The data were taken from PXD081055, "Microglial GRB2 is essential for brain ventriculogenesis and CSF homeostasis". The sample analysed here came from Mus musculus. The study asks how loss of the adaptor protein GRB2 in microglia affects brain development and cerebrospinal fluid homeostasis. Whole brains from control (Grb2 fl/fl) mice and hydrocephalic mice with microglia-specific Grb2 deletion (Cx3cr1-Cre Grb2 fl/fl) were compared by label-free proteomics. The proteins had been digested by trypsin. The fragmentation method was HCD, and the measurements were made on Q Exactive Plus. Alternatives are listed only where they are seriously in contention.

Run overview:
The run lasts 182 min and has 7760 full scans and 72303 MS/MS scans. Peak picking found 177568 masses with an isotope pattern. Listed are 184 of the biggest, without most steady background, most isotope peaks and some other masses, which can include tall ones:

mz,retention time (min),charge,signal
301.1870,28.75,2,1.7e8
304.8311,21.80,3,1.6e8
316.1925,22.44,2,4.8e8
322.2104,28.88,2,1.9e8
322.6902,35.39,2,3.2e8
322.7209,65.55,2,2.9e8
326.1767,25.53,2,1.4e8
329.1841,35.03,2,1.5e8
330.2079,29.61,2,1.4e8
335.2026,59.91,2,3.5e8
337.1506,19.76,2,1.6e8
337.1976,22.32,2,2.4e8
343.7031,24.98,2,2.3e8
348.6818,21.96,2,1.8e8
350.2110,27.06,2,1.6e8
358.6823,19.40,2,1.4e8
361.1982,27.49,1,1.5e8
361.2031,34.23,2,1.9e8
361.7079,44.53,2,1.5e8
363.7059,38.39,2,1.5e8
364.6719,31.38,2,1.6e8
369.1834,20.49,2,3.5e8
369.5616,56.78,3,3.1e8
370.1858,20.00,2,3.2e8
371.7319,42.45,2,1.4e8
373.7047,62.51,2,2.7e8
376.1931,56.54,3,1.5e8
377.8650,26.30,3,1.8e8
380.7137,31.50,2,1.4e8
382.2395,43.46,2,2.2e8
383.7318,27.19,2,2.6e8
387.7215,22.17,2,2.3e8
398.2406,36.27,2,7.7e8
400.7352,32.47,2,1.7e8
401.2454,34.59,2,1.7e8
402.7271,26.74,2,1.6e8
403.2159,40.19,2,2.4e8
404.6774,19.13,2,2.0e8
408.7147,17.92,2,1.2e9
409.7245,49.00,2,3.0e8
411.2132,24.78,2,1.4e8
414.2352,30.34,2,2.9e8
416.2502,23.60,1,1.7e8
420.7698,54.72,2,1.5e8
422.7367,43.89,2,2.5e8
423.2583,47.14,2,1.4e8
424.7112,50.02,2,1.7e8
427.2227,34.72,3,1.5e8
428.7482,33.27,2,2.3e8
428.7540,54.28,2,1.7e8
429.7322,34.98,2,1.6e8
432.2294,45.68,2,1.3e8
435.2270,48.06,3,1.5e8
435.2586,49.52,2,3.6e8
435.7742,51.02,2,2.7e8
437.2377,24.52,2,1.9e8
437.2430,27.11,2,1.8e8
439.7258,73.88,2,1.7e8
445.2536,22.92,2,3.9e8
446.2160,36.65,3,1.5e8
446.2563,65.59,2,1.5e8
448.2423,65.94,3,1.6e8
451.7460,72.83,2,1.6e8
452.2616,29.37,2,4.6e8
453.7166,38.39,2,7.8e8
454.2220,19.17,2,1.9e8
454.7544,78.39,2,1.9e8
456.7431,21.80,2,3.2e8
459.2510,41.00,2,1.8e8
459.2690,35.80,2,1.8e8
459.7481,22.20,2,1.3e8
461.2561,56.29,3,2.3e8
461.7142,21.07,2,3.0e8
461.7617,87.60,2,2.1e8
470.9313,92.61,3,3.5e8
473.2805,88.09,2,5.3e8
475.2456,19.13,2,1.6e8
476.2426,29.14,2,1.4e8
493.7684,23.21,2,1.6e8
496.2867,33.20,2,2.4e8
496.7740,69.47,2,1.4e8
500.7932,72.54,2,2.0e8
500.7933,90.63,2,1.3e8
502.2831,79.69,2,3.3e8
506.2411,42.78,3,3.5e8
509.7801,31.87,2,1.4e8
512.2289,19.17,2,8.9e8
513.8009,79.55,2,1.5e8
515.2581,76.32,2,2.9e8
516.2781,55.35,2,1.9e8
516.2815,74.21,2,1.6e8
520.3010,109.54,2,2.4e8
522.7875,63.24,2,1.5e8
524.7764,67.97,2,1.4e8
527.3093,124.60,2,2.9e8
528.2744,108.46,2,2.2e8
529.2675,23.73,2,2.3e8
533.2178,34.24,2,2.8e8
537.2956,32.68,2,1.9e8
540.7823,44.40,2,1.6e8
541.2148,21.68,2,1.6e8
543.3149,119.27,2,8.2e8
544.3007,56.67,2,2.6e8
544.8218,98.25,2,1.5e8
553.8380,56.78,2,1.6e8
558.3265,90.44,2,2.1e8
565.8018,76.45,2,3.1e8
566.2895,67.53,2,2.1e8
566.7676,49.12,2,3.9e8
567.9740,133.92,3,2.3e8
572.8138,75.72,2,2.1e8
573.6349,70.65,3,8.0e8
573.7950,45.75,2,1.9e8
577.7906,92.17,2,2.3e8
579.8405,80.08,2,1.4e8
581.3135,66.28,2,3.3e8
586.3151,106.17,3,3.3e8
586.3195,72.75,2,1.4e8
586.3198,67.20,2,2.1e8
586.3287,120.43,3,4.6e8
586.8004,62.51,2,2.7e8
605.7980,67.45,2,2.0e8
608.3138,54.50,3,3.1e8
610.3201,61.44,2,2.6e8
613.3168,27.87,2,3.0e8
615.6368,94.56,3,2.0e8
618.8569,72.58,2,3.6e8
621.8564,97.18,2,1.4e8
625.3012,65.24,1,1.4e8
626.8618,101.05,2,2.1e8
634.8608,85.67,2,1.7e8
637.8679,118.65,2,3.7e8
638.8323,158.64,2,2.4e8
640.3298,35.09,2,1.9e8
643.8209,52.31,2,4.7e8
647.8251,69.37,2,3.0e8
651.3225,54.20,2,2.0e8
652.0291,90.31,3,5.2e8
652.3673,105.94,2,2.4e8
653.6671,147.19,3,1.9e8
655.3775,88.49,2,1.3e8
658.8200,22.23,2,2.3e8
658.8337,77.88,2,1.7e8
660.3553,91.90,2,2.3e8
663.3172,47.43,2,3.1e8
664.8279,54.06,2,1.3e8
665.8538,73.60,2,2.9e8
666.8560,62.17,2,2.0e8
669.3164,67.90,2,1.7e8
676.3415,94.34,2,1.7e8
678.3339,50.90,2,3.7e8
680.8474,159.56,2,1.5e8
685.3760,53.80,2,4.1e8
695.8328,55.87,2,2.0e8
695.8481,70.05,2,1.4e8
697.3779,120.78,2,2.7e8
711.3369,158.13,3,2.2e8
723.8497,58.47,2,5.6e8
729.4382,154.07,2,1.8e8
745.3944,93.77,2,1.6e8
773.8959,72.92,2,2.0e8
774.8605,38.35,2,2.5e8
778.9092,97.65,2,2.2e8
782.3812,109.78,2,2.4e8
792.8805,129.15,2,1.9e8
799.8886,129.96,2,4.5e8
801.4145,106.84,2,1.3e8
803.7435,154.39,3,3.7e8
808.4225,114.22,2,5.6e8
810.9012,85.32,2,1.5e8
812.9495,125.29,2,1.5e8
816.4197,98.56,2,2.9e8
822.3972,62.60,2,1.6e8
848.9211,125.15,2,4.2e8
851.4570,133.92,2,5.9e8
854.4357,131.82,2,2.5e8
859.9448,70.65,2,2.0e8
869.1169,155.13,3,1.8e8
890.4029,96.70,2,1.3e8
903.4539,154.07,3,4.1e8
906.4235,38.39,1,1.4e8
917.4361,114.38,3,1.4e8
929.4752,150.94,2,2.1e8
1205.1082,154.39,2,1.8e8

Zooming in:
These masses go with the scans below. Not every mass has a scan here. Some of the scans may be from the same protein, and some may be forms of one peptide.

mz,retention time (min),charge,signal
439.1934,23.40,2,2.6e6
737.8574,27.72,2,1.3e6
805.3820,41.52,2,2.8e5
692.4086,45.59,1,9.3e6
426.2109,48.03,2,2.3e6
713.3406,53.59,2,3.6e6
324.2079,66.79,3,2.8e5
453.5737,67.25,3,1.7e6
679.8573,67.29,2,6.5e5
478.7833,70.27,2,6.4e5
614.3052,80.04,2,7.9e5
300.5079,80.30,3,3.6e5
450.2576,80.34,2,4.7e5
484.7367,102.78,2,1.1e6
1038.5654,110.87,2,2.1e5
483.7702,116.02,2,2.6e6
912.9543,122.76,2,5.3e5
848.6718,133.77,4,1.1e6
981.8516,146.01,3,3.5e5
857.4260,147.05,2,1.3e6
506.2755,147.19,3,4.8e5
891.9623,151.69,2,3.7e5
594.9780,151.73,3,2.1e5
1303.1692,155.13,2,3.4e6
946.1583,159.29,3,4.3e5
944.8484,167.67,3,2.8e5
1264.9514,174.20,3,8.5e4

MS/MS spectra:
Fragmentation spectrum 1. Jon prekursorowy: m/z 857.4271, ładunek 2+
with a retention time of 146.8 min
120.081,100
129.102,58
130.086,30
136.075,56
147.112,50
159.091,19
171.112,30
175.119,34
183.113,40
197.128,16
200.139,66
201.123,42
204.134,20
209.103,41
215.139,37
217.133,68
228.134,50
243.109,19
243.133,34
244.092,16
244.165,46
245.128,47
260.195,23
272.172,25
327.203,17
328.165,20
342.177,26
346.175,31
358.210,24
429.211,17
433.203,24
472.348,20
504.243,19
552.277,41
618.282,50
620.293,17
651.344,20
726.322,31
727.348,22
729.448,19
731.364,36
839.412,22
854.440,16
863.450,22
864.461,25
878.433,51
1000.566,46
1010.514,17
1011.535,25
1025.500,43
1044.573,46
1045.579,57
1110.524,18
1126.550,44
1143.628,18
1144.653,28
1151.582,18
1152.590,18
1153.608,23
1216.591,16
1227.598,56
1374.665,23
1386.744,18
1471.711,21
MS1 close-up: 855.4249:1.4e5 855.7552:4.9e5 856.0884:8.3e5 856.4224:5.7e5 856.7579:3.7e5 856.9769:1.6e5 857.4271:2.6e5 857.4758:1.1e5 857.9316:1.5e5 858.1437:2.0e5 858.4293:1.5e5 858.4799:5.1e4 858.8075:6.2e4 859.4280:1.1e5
Peak labels:
147.112	y1
204.134	y2
433.203	y4
504.243	y5
618.282	y6
731.364	y7
878.433	y8
1025.500	y9
1126.550	y10
1227.598	y11
1374.665	y12
1471.711	y13
243.133	b2
129.102	y1-H2O
130.086	y1-NH3
215.139	a2
328.165	internal PFT-H2O
346.175	internal PFT
120.081	imm. F
Hits:
#1 IEPFTTFFLNANDGK (0.99)
Source protein: Neurobeachin (Nbea, Q9EPN1)

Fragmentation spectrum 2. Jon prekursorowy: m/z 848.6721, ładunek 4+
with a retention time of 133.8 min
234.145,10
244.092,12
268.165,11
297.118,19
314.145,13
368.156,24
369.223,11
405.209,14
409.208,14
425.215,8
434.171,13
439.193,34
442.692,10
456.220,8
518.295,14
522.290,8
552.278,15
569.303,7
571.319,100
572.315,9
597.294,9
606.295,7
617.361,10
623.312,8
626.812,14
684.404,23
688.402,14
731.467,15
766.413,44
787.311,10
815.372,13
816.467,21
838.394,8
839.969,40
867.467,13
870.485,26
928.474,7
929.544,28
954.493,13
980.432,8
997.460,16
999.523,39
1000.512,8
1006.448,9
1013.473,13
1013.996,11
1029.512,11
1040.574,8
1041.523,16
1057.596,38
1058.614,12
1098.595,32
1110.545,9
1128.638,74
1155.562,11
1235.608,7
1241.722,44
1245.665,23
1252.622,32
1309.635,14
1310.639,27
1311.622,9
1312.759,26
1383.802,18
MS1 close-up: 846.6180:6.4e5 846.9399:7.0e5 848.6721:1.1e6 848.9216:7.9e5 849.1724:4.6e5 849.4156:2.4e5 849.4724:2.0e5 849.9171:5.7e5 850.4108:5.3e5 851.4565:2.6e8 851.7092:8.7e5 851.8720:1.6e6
Peak labels:
409.208	y3
522.290	y4
766.413	y6
867.467	y7
954.493	y8
1041.523	y9
1155.562	y10
1252.622	y11
626.812	y11 2+
244.092	b2
787.311	b7
442.692	b8 2+
997.460	b9
1110.545	b10
606.295	b11 2+
1013.473	b18 2+
1235.608	y11-NH3
434.171	b8-NH3 2+
980.432	b9-NH3
597.294	b11-H2O 2+
268.165	internal GPL
Hits:
#1 NEEKDNGPLITLADEKEELPNSSTPFLFDK via the M+1 peak (0.99)
Source protein: Neurobeachin (Nbea, Q9EPN1)

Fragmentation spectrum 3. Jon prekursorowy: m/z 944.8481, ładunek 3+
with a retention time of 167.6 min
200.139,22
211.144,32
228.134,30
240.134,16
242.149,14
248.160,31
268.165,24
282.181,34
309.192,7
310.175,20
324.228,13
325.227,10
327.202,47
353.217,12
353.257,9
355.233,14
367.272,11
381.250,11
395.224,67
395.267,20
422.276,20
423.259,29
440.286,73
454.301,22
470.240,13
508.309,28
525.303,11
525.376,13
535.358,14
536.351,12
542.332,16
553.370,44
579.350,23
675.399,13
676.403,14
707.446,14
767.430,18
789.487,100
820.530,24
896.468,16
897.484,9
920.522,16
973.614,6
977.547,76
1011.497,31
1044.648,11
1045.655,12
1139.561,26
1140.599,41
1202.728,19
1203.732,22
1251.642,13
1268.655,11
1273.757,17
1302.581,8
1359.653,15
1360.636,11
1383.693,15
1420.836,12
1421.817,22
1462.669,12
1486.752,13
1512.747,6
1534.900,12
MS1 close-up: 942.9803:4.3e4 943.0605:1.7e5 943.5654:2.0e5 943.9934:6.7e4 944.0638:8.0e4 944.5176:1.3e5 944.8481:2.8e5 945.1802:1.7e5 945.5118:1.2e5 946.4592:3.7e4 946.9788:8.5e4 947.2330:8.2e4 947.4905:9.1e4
Peak labels:
248.160	y2
395.224	y3
508.309	y4
579.350	y5
789.487	y7
920.522	y8
977.547	y9
1140.599	y10
1268.655	y11
1383.693	y12
1512.747	y13
228.134	b2
327.202	b3
440.286	b4
553.370	b5
707.446	b7
820.530	b8
675.399	y6-NH3
1251.642	y11-NH3
309.192	b3-H2O
310.175	b3-NH3
422.276	b4-H2O
423.259	b4-NH3
535.358	b5-H2O
536.351	b5-NH3
200.139	a2
525.376	a5
211.144	internal IP
268.165	internal IPG
282.181	internal PLA
324.228	internal LIP
381.250	internal LIPG
395.267	internal PLAI
525.303	internal PGLISG
542.332	internal PLAIF
676.403	y6-NH3 iso1
Hits:
#1 QVVLIPGLISGLEEDQYGMPLAIFTK via the M+1 peak (0.99)
Source protein: Late secretory pathway protein AVL9 homolog (Avl9, Q80U56)

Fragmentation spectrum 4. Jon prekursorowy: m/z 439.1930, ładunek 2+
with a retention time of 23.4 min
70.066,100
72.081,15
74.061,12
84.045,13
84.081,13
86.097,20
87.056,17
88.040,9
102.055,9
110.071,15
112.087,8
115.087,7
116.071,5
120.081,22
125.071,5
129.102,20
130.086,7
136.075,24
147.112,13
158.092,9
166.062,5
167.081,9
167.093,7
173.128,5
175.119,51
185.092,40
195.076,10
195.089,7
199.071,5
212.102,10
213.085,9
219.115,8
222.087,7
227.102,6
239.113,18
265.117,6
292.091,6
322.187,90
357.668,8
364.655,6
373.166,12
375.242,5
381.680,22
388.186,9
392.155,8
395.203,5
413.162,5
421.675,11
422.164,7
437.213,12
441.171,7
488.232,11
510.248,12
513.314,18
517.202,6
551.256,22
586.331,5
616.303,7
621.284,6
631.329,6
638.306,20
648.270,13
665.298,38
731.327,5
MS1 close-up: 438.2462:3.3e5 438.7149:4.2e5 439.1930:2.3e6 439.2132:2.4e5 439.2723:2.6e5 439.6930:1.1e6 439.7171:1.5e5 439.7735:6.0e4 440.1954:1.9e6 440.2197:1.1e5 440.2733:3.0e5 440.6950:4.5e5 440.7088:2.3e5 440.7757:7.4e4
Peak labels:
175.119	y1
322.187	y2
437.213	y3
551.256	y4
665.298	y5
381.680	y6 2+
213.085	b2
441.171	b4
158.092	y1-NH3
648.270	y5-NH3
373.166	y6-NH3 2+
195.076	b2-H2O
88.040	a1
185.092	a2
212.102	internal PN
70.066	imm. P
87.056	imm. N
112.087	imm. R-NH3
120.081	imm. F
Hits:
#1 DPNNDFR (0.99)
Source protein: Thioredoxin domain-containing protein 17 (Txndc17, Q9CQM5)

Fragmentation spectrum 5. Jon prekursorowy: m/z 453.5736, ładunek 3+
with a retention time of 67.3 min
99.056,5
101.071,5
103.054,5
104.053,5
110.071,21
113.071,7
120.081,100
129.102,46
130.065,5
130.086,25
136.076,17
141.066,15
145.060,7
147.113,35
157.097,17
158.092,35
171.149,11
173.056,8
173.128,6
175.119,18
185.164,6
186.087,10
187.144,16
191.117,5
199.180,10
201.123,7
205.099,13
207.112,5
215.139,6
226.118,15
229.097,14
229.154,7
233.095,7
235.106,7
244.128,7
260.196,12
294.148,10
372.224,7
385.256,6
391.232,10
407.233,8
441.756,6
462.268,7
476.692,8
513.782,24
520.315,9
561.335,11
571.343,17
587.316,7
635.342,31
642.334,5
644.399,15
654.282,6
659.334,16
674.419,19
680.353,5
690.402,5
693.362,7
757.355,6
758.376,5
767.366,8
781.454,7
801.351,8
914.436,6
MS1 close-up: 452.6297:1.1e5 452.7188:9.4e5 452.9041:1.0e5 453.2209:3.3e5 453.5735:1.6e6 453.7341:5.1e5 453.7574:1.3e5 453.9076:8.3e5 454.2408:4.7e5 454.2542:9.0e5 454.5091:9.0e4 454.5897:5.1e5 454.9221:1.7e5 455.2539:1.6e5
Peak labels:
147.113	y1
260.196	y2
187.144	y3 2+
644.399	y6
781.454	y7
391.232	y7 2+
441.756	y8 2+
513.782	y10 2+
587.316	y11 2+
186.087	b2
129.102	y1-H2O
130.086	y1-NH3
158.092	a2
110.071	imm. H
120.081	imm. F
Hits:
#1 NAFGSTHAEALLK (0.99)
Source protein: Neurobeachin (Nbea, Q9EPN1)

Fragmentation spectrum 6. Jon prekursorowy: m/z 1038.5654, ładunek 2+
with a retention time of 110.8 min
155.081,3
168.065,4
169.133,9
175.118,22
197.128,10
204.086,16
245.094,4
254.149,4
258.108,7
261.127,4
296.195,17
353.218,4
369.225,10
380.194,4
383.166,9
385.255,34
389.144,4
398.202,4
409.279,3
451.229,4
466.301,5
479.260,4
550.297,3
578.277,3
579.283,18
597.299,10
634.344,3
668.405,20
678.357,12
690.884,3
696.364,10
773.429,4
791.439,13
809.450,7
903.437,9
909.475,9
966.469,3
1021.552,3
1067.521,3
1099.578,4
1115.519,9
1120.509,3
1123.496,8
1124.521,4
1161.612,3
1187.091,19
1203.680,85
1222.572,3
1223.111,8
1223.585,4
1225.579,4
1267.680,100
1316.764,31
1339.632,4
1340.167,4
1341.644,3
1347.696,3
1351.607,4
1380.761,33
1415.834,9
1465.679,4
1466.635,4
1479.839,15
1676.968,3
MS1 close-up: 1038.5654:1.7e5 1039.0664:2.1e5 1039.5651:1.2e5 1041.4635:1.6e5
Peak labels:
175.118	y1
385.255	y3
668.405	y6
1267.680	y12
634.344	y12 2+
1380.761	y13
690.884	y13 2+
1479.839	y14
597.299	b8
696.364	b9
809.450	b10
1203.680	y12-CH4SO
1316.764	y13-CH4SO
1415.834	y14-CH4SO
383.166	b6-H2O
579.283	b8-H2O
678.357	b9-H2O
791.439	b10-H2O
155.081	internal GP
169.133	internal PV-CO
197.128	internal PV
254.149	internal GPV
261.127	internal M[Oxidation]I
296.195	internal PVV
353.218	internal GPVV
398.202	internal NPSV
409.279	internal PVVL
Hits:
#1 GAAGSGPVVLPAGM[Oxidation]INPSVPIR (0.90)
Source protein: Neurobeachin (Nbea, Q9EPN1)

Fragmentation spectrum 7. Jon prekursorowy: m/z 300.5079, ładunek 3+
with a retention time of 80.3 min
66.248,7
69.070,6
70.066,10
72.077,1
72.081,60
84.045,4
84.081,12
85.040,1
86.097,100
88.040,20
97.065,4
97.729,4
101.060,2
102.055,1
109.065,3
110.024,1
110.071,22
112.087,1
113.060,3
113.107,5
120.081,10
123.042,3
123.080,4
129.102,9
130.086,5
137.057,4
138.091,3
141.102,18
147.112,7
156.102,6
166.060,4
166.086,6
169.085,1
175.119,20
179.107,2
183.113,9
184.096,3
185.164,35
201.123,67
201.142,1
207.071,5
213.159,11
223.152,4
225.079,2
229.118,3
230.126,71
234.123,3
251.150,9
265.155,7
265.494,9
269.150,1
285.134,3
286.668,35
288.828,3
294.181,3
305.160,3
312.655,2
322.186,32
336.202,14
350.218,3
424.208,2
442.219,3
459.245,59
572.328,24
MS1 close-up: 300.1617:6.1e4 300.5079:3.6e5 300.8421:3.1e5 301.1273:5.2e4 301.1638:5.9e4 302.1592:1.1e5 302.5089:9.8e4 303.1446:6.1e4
Peak labels:
175.119	y1
322.186	y2
459.245	y3
230.126	y3 2+
572.328	y4
286.668	y4 2+
336.202	y5 2+
229.118	b2
305.160	y2-NH3
442.219	y3-NH3
88.040	a1
201.123	a2
185.164	internal LV-CO
213.159	internal LV
223.152	internal LH-CO
251.150	internal LH
285.134	internal HF
350.218	internal VLH
72.081	imm. V
86.097	imm. L/I
110.071	imm. H
112.087	imm. R-NH3
120.081	imm. F
Hits:
#1 DLVLHFR (0.99)
Source protein: Late secretory pathway protein AVL9 homolog (Avl9, Q80U56)

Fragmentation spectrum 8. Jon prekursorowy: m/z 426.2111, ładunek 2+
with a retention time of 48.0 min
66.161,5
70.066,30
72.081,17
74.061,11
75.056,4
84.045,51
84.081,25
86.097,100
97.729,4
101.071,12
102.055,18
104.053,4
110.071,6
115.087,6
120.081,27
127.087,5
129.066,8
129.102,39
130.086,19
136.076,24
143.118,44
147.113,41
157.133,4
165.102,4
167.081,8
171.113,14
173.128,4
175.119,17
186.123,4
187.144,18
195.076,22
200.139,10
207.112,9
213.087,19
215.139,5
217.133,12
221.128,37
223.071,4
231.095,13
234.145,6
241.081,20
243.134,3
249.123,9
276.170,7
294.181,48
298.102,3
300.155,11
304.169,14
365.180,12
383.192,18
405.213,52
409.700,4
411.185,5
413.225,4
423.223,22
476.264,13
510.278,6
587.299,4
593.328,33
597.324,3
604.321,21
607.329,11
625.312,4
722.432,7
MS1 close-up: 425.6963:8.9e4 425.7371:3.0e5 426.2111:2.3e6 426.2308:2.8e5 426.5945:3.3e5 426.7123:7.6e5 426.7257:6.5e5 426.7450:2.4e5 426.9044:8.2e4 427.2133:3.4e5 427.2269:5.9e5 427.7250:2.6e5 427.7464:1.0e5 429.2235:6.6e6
Peak labels:
147.113	y1
294.181	y2
423.223	y3
593.328	y5
129.102	y1-H2O
130.086	y1-NH3
276.170	y2-H2O
405.213	y3-H2O
241.081	b2-H2O
298.102	b3-H2O
411.185	b4-H2O
102.055	a1
231.095	a2
300.155	internal EGI
84.045	imm. E-H2O
84.081	imm. K-NH3
86.097	imm. L/I
120.081	imm. F
Hits:
#1 EEGIEFK (0.95)
Source protein: Dihydrolipoyl dehydrogenase, mitochondrial (Dld, O08749)

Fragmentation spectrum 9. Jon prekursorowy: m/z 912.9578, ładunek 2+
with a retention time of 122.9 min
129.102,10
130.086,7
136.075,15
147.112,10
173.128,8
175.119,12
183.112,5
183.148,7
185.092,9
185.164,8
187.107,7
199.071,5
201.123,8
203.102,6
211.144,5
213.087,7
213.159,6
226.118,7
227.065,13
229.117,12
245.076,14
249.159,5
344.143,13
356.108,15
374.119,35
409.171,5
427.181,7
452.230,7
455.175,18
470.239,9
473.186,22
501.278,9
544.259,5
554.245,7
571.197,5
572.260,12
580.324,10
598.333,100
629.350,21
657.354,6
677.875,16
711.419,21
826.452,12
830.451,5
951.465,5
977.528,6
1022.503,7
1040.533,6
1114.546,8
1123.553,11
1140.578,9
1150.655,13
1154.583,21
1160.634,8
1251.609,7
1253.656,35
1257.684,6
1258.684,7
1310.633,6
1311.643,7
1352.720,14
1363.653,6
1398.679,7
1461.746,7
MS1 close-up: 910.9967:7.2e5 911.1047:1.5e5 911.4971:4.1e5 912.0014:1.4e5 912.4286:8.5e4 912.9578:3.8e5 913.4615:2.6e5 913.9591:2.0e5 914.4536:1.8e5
Peak labels:
147.112	y1
501.278	y4
598.333	y5
711.419	y6
826.452	y7
1040.533	y9
1154.583	y10
1253.656	y11
1352.720	y12
245.076	b2
374.119	b3
473.186	b4
572.260	b5
129.102	y1-H2O
130.086	y1-NH3
201.123	y2-NH3
227.065	b2-H2O
356.108	b3-H2O
455.175	b4-H2O
554.245	b5-H2O
544.259	a5
183.148	internal LP-CO
211.144	internal LP
229.117	internal EV
344.143	internal DEV
452.230	internal PPWA
Hits:
#1 EDEVVVNDVDLPPWAK (0.99)
Source protein: Neurobeachin (Nbea, Q9EPN1)

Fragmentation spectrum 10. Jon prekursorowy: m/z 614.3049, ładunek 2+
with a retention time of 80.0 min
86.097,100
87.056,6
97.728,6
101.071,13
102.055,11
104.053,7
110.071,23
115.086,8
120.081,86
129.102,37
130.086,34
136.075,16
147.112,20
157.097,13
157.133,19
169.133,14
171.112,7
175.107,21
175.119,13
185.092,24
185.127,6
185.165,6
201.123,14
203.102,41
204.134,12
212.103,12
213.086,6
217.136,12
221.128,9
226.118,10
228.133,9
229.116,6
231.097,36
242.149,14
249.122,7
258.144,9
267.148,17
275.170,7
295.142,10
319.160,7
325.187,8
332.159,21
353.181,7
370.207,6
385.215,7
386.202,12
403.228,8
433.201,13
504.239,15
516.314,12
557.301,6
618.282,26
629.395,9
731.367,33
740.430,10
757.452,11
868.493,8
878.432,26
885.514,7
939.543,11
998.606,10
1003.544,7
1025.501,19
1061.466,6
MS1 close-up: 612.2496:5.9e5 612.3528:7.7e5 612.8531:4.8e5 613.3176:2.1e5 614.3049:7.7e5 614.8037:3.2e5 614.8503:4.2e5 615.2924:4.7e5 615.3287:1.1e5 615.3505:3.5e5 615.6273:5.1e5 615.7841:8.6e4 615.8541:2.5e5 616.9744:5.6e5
Compared with scan 1, this peptide measures about 486.24 Da lighter. Recurring here: scan 1's y1, y2, y4, y5, y6, y7, y8 and y9.
Peak labels:
147.112	y1
204.134	y2
319.160	y3
433.201	y4
504.239	y5
618.282	y6
731.367	y7
878.432	y8
1025.501	y9
203.102	b2
129.102	y1-H2O
130.086	y1-NH3
185.092	b2-H2O
332.159	b3-H2O
175.107	a2
221.128	internal TF-CO
228.133	internal LN
249.122	internal TF
267.148	internal FF-CO
295.142	internal FF
86.097	imm. L/I
87.056	imm. N
120.081	imm. F
Hits:
#1 TTFFLNANDGK (0.99)
Source protein: Neurobeachin (Nbea, Q9EPN1)

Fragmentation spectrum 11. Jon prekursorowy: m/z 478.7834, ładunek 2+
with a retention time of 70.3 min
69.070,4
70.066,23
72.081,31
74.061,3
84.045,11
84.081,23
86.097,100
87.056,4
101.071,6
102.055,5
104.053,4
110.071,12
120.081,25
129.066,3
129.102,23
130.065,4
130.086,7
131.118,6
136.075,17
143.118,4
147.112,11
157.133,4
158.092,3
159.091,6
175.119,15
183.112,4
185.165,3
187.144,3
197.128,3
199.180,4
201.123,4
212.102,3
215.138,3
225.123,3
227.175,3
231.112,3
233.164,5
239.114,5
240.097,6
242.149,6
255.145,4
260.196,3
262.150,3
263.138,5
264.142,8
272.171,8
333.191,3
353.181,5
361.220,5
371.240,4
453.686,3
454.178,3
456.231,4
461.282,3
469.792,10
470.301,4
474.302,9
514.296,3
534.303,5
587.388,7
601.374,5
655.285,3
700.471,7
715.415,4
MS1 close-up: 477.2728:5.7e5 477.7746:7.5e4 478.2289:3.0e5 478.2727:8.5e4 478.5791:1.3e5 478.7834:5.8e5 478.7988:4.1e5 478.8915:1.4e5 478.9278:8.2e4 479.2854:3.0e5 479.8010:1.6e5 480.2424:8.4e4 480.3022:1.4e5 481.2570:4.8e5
Peak labels:
147.112	y1
260.196	y2
601.374	y5
715.415	y6
242.149	b2
129.102	y1-H2O
130.086	y1-NH3
225.123	b2-NH3
70.066	imm. P
84.045	imm. Q-NH3
84.081	imm. K-NH3
86.097	imm. L/I
87.056	imm. N
101.071	imm. Q
104.053	imm. M
Hits:
#1 IQNPMILK (0.95)
Source protein: Neurobeachin (Nbea, Q9EPN1)

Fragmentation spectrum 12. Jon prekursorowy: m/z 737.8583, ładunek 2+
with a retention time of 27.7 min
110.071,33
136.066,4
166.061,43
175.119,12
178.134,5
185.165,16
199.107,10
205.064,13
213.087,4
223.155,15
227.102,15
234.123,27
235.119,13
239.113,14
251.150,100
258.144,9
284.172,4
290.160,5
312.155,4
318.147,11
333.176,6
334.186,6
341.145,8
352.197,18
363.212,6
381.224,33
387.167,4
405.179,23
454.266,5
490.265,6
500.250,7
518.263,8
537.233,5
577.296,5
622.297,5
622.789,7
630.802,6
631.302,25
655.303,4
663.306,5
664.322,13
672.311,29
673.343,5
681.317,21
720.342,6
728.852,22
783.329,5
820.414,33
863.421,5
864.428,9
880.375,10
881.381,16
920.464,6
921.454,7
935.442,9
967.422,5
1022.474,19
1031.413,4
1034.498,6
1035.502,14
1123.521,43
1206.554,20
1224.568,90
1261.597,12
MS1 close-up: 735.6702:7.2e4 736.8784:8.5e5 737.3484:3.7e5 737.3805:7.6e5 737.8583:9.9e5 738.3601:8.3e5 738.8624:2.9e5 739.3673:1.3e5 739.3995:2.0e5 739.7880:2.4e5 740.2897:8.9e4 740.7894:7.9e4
Peak labels:
175.119	y1
490.265	y4
577.296	y5
664.322	y6
820.414	y8
935.442	y9
1022.474	y10
1123.521	y11
1224.568	y12
681.317	y13 2+
251.150	b2
352.197	b3
655.303	b6
1206.554	y12-H2O
672.311	y13-H2O 2+
334.186	b3-H2O
223.155	a2
728.852	precursor-H2O 2+
239.113	internal HT
110.071	imm. H
Hits:
#1 IHTTSDGVSSVSER (0.99)
Source protein: Neurobeachin (Nbea, Q9EPN1)

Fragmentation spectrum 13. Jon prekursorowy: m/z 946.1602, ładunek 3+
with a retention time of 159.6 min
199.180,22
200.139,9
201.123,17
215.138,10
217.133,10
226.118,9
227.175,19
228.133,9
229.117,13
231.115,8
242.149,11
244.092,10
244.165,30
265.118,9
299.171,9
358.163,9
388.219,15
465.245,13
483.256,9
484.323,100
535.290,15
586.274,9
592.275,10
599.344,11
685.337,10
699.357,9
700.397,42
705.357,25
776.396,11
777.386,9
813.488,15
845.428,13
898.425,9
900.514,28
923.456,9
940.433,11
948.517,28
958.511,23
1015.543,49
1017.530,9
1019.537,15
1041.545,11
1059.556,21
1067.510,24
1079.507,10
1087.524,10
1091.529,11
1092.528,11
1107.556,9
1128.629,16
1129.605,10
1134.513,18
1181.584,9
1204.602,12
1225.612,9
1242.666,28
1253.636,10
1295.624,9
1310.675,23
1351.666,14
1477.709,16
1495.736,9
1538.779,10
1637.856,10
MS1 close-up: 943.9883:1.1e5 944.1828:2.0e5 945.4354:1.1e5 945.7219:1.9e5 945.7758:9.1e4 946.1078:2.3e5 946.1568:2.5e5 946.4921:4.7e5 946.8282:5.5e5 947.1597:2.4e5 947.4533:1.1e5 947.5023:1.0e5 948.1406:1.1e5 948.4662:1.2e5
Peak labels:
484.323	y4
599.344	y5
700.397	y6
813.488	y7
900.514	y8
1015.543	y9
1128.629	y10
1242.666	y11
299.171	b3
845.428	b7
958.511	b8
1059.556	b9
1351.666	b11
1495.736	b13
1225.612	b22 2+
1041.545	b9-H2O
1204.602	b10-H2O
1477.709	b13-H2O
200.139	internal LN-CO
201.123	internal SI
215.138	internal LT
228.133	internal LN
229.117	internal LD
265.118	internal TY
Hits:
#1 ALNVFHYLTYEGSVNLDSITDPVLR (0.99)
Source protein: Neurobeachin (Nbea, Q9EPN1)

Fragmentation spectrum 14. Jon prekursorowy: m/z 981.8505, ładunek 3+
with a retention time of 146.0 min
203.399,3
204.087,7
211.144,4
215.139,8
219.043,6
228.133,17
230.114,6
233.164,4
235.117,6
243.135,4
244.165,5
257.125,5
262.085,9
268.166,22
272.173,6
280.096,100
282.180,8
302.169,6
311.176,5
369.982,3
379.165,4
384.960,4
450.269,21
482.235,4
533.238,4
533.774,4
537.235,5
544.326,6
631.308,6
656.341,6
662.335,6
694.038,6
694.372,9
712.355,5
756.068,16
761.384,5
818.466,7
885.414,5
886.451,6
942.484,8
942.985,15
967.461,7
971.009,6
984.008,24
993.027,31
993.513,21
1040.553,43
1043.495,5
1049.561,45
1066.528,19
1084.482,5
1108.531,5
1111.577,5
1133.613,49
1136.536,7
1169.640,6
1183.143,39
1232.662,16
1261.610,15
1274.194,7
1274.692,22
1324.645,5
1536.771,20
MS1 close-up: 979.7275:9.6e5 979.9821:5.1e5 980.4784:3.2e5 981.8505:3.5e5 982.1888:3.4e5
Peak labels:
280.096	y2
379.165	y3
533.238	b5
967.461	b9
1066.528	b10
533.774	b10 2+
712.355	b14 2+
1536.771	b15
942.484	b18 2+
993.027	b19 2+
1049.561	b20 2+
1133.613	b22 2+
1183.143	b23 2+
1232.662	b24 2+
262.085	y2-H2O
984.008	b19-H2O 2+
1040.553	b20-H2O 2+
1274.194	b25-H2O 2+
1274.692	b25-NH3 2+
211.144	internal LP
215.139	internal TL
235.117	internal PH
257.125	internal AAN
268.166	internal PAV
282.180	internal IPA
302.169	internal TVT
942.985	b18 2+ iso1
Hits:
#1 FPSNSPVTHVAANTLPHLTIPAVVTVTC[Carbamidomethyl] (0.90)
Source protein: Neurobeachin (Nbea, Q9EPN1)

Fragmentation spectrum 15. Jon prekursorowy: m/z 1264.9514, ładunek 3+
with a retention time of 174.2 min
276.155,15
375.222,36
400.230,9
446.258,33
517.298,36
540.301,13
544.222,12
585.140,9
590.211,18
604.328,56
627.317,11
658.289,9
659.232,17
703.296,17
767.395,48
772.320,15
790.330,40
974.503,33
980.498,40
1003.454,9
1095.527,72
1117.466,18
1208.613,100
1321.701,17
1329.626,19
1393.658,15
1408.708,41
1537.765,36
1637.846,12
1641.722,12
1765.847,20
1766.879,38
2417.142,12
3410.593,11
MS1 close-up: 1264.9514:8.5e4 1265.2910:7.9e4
Peak labels:
276.155	y2
375.222	y3
446.258	y4
517.298	y5
604.328	y6
767.395	y7
980.498	y9
1095.527	y10
1208.613	y11
1321.701	y12
1408.708	y13
1537.765	y14
590.211	b5
703.296	b6
790.330	b7
1117.466	b10
1329.626	b12
772.320	b7-H2O
540.301	internal PETLV
Hits:
#1 LDDMDLSPETLVGGENGALVEVESLLDNVYSAAVEK via the M+1 peak (0.55)
#2 LDDMDLSPETLVGGEN[Deamidated]GALVEVESLLDNVYSAAVEK (0.35)
Deamidation and a 13C precursor both add about 1 Da.
Source protein: Neurobeachin (Nbea, Q9EPN1)

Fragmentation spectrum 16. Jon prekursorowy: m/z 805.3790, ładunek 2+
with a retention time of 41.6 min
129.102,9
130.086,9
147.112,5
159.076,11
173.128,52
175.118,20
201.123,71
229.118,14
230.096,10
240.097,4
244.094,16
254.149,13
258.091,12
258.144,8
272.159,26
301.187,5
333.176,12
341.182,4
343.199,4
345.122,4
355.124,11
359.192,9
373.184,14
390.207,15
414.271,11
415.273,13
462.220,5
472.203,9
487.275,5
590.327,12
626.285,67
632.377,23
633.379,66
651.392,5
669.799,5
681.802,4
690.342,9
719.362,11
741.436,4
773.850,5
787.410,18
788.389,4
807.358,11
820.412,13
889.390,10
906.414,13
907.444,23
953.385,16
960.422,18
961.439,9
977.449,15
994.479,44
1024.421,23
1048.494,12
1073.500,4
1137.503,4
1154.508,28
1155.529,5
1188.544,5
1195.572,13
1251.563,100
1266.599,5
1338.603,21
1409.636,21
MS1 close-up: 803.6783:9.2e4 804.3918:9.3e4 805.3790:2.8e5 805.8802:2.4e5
Peak labels:
175.118	y1
390.207	y3
590.327	y5
719.362	y6
820.412	y7
907.444	y8
994.479	y9
1154.508	y10
1251.563	y11
626.285	y11 2+
1338.603	y12
669.799	y12 2+
1409.636	y13
201.123	b2
272.159	b3
359.192	b4
373.184	y3-NH3
977.449	y9-NH3
254.149	b3-H2O
341.182	b4-H2O
173.128	a2
159.076	internal AS
230.096	internal PC[Carbamidomethyl]-CO
258.091	internal PC[Carbamidomethyl]
258.144	internal VAS
345.122	internal SPC[Carbamidomethyl]
Hits:
#1 TVASPC[Carbamidomethyl]SSTESLSQR (0.99)
Source protein: Zinc finger and BTB domain-containing protein 18 (Zbtb18, Q9WUK6)
Probable co-eluting peptide: VEQDLAM[Oxidation]GTDAEGEK, 2+, precursor 804.86. Ions: y1 147.112, b2 229.118, y3 333.176, y4 462.220, b4 472.203, y9 953.385, y10 1024.421, y11 1137.503

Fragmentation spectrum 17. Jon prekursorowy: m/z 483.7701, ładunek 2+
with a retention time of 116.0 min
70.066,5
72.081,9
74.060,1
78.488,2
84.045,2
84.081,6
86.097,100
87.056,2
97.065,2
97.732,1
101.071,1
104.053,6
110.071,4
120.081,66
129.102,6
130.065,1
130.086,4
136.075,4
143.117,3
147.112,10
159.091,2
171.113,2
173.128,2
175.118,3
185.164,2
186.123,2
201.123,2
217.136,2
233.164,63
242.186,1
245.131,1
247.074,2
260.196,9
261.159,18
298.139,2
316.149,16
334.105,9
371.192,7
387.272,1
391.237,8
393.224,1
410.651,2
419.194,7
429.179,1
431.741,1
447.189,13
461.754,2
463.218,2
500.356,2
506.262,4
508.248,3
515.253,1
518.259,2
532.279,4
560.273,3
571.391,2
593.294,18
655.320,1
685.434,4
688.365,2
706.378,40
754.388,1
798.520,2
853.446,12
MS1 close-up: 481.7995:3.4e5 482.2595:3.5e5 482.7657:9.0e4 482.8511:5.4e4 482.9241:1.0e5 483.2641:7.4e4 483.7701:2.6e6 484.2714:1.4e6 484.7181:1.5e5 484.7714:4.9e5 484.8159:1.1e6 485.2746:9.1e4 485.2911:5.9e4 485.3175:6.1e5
Peak labels:
147.112	y1
260.196	y2
391.237	y3
506.262	y4
593.294	y5
706.378	y6
853.446	y7
261.159	b2
129.102	y1-H2O
130.086	y1-NH3
242.186	y2-H2O
688.365	y6-H2O
233.164	a2
173.128	internal LS-CO
201.123	internal LS
217.136	internal MI-CO
245.131	internal MI
247.074	internal DM
298.139	internal LSD-H2O
316.149	internal LSD
334.105	internal SDM
447.189	internal LSDM
463.218	internal FLSD
84.081	imm. K-NH3
86.097	imm. L/I
104.053	imm. M
120.081	imm. F
Hits:
#1 LFLSDMIK (0.99)
Source protein: Neurobeachin (Nbea, Q9EPN1)

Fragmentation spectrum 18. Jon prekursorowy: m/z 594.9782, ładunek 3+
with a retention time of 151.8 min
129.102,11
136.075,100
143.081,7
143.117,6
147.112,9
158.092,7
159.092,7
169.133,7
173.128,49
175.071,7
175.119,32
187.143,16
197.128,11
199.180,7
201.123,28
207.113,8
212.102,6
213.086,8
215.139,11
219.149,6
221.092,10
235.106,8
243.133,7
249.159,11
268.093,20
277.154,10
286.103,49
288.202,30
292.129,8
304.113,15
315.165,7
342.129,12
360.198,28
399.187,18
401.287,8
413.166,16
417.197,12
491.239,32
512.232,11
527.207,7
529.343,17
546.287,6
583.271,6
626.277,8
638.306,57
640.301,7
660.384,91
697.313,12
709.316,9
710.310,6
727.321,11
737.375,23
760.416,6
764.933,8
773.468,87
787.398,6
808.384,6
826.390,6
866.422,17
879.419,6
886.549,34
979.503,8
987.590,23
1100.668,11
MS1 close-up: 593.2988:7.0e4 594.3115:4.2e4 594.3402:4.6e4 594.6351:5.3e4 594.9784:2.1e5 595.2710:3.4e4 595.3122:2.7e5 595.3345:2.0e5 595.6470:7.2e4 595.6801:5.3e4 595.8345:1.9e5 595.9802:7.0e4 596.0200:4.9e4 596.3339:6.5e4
Peak labels:
175.119	y1
360.198	y3
491.239	y4
638.306	y5
737.375	y6
866.422	y7
979.503	y8
277.154	b2
158.092	y1-NH3
787.398	b7-NH3
249.159	a2
136.075	imm. Y
Hits:
#1 YLLQNTALEVFMANR (0.99)
Source protein: Neurobeachin (Nbea, Q9EPN1)

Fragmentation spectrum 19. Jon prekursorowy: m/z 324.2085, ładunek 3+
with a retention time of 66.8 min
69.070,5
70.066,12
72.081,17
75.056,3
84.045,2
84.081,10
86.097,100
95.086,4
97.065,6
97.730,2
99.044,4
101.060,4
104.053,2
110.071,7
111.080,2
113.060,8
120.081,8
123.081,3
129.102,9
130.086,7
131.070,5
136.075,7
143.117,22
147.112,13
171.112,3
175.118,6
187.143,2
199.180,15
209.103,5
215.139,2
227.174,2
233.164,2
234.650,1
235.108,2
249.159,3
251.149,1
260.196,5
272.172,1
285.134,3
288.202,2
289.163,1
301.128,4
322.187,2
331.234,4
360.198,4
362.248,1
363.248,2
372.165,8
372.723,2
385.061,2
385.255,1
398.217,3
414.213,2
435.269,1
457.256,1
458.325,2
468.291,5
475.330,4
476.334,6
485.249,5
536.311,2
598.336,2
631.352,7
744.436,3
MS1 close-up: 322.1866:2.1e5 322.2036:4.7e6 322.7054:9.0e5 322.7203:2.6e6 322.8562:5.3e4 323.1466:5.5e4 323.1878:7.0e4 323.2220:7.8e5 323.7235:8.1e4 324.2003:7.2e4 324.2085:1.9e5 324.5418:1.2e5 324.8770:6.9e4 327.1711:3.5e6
Peak labels:
147.112	y1
260.196	y2
331.234	y3
468.291	y4
234.650	y4 2+
631.352	y5
744.436	y6
372.723	y6 2+
227.174	b2
129.102	y1-H2O
130.086	y1-NH3
199.180	a2
209.103	internal HA
301.128	internal YH
322.187	internal HAI
372.165	internal YHA
414.213	internal LYH
485.249	internal LYHA
84.081	imm. K-NH3
86.097	imm. L/I
110.071	imm. H
136.075	imm. Y
Hits:
#1 ILLYHAIK (0.99)
Source protein: Neurobeachin (Nbea, Q9EPN1)

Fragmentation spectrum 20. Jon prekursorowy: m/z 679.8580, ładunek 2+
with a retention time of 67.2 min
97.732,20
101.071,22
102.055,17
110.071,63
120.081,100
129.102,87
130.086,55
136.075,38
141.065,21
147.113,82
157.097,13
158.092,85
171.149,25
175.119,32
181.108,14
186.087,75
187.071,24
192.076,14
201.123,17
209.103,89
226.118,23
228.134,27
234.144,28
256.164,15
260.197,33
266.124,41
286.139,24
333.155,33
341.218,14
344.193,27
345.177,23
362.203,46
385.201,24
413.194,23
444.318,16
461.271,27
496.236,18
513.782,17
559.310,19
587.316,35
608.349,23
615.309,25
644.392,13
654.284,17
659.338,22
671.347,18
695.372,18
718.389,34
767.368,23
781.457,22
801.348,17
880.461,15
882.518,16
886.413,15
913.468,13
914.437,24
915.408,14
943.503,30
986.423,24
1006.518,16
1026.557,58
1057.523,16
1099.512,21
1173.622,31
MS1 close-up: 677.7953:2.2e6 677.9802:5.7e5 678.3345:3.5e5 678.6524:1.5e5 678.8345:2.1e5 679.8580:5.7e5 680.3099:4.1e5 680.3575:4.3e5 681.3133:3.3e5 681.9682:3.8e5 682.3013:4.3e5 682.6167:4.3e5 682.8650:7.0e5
Same neutral mass as scan 5, at another charge and at about the same time. Shared peaks include scan 5's b2, y1, y2, y6, y7, y10 2+ and y11 2+.
Peak labels:
147.113	y1
260.197	y2
444.318	y4
644.392	y6
781.457	y7
1026.557	y10
513.782	y10 2+
1173.622	y11
587.316	y11 2+
186.087	b2
333.155	b3
986.423	b10
1099.512	b11
129.102	y1-H2O
130.086	y1-NH3
158.092	a2
671.347	precursor-NH3 2+
181.108	internal HA-CO
209.103	internal HA
102.055	imm. E
110.071	imm. H
120.081	imm. F
Hits:
#1 NAFGSTHAEALLK (0.99)
Source protein: Neurobeachin (Nbea, Q9EPN1)

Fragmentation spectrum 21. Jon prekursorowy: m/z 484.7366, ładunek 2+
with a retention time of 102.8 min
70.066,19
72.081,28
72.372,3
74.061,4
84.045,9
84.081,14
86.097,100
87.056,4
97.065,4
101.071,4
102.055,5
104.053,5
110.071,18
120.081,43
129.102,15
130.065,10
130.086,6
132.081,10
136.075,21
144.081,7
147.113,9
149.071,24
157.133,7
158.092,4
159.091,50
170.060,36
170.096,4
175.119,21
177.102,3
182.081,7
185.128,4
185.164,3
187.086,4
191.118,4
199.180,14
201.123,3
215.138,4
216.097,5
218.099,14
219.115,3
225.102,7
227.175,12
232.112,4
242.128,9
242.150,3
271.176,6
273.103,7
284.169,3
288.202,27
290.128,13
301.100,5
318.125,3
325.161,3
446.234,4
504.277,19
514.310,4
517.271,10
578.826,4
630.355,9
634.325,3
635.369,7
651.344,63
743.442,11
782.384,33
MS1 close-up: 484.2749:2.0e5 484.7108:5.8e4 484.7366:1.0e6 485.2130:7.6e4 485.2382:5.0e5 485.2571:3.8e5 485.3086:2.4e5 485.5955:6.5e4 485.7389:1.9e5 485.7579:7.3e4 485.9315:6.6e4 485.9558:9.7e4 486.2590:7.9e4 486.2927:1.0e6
Peak labels:
175.119	y1
288.202	y2
504.277	y4
651.344	y5
782.384	y6
318.125	b2
158.092	y1-NH3
271.176	y2-NH3
290.128	a2
84.045	imm. E-H2O
86.097	imm. L/I
102.055	imm. E
104.053	imm. M
120.081	imm. F
159.091	imm. W
Hits:
#1 WMFSEIR (0.99)
Source protein: Neurobeachin (Nbea, Q9EPN1)
Probable co-eluting peptide: LLLLAGVDR, 2+, precursor 485.31. Ions: b2 227.175, y4 446.234, y5 517.271, y6 630.355, y7 743.442

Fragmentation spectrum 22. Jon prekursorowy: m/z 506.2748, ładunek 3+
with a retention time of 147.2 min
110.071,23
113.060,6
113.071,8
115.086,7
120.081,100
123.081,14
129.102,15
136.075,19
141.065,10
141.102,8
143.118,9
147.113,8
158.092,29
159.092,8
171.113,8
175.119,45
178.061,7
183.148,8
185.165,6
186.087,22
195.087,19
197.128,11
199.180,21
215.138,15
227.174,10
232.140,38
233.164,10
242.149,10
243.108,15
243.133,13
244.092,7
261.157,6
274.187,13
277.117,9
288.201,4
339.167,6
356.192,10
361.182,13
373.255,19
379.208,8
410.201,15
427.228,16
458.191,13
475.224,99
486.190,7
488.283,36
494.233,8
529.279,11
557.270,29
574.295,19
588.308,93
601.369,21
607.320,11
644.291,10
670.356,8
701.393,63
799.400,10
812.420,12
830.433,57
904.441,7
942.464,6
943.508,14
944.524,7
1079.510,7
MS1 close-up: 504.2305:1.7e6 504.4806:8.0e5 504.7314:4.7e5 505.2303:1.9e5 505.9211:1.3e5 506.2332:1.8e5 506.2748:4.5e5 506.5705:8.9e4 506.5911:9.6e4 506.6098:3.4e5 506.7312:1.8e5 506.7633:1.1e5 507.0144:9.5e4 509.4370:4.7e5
Peak labels:
175.119	y1
232.140	y2
361.182	y3
475.224	y4
588.308	y5
701.393	y6
830.433	y7
186.087	b2
243.108	b3
356.192	b4
427.228	b5
574.295	b6
812.420	y7-H2O
339.167	b4-NH3
410.201	b5-NH3
557.270	b6-NH3
670.356	b7-NH3
799.400	b8-NH3
158.092	a2
143.118	internal GL-CO
171.113	internal GL
199.180	internal LI-CO
215.138	internal IE-CO
227.174	internal LI
233.164	internal FI-CO
242.149	internal AGL
243.133	internal IE
244.092	internal NE
261.157	internal FI
120.081	imm. F
Hits:
#1 NAGLAFIELINEGR (0.99)
Source protein: Neurobeachin (Nbea, Q9EPN1)

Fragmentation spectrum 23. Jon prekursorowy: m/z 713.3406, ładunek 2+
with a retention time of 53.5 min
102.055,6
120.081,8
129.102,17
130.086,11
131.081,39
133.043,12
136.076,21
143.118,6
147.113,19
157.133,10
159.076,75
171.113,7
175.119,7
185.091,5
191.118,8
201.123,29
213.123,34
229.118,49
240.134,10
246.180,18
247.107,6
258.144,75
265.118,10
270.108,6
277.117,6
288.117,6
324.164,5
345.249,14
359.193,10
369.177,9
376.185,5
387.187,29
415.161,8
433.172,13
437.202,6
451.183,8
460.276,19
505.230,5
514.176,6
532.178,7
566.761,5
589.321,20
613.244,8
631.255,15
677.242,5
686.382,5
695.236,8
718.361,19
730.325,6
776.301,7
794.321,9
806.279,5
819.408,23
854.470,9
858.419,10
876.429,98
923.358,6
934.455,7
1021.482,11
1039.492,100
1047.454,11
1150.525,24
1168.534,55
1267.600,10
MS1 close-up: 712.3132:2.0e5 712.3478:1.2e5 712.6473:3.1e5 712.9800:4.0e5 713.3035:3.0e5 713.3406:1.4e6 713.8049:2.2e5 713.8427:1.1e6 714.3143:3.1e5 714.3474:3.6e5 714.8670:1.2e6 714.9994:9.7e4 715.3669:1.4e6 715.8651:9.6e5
Peak labels:
147.113	y1
246.180	y2
345.249	y3
460.276	y4
589.321	y5
718.361	y6
819.408	y7
876.429	y8
1039.492	y9
1168.534	y10
1267.600	y11
159.076	b2
258.144	b3
387.187	b4
129.102	y1-H2O
130.086	y1-NH3
858.419	y8-H2O
1021.482	y9-H2O
1150.525	y10-H2O
240.134	b3-H2O
369.177	b4-H2O
131.081	a2
359.193	a4
143.118	internal AV-CO
171.113	internal AV
201.123	internal VE-CO
229.118	internal VE
270.108	internal GTE-H2O
288.117	internal GTE
451.183	internal EYGT
102.055	imm. E
136.076	imm. Y
Hits:
#1 SAVEYGTEEDVVK (0.99)
Source protein: Neurobeachin (Nbea, Q9EPN1)

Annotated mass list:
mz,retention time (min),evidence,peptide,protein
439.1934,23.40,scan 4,DPNNDFR,Txndc17
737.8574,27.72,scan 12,IHTTSDGVSSVSER,Nbea
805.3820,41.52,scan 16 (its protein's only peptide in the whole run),TVASPC[Carbamidomethyl]SSTESLSQR,Zbtb18 (rests on one peptide)
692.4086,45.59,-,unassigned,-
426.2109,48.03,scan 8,EEGIEFK,Dld
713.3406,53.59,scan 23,SAVEYGTEEDVVK,Nbea
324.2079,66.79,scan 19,ILLYHAIK,Nbea
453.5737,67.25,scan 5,NAFGSTHAEALLK,Nbea
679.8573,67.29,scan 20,NAFGSTHAEALLK,Nbea
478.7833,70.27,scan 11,IQNPMILK,Nbea
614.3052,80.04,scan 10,TTFFLNANDGK,Nbea
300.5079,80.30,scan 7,DLVLHFR,Avl9
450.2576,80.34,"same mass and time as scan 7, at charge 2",DLVLHFR,Avl9
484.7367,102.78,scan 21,WMFSEIR,Nbea
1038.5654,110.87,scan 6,GAAGSGPVVLPAGM[Oxidation]INPSVPIR,Nbea
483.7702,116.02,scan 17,LFLSDMIK,Nbea
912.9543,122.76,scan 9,EDEVVVNDVDLPPWAK,Nbea
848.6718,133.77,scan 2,NEEKDNGPLITLADEKEELPNSSTPFLFDK via the M+1 peak,Nbea
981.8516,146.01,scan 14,FPSNSPVTHVAANTLPHLTIPAVVTVTC[Carbamidomethyl],Nbea
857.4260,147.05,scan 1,IEPFTTFFLNANDGK,Nbea
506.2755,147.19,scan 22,NAGLAFIELINEGR,Nbea
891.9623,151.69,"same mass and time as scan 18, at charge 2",YLLQNTALEVFMANR,Nbea
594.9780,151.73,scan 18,YLLQNTALEVFMANR,Nbea
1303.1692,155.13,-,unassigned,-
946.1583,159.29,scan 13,ALNVFHYLTYEGSVNLDSITDPVLR,Nbea
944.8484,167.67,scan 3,QVVLIPGLISGLEEDQYGMPLAIFTK via the M+1 peak,Avl9
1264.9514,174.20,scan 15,LDDMDLSPETLVGGENGALVEVESLLDNVYSAAVEK via the M+1 peak (uncertain),Nbea

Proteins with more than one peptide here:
- Scans 1, 2, 5, 6, 9, 10, 11, 12, 13, 14, 15, 17, 18, 19, 20, 21, 22 and 23: 17 peptides of Neurobeachin (Nbea, Q9EPN1). These scans cover residues 37-58, 829-836, 857-864, 912-919, 1061-1096, 1111-1140, 1200-1213, 1945-1958, 2074-2099, 2197-2203, 2210-2224, 2382-2396, 2447-2462, 2504-2528 and 2583-2610 of its 2936 residues.
- Scans 3 and 7: 2 peptides of Late secretory pathway protein AVL9 homolog (Avl9, Q80U56). These scans cover residues 182-188 and 381-406 of its 649 residues.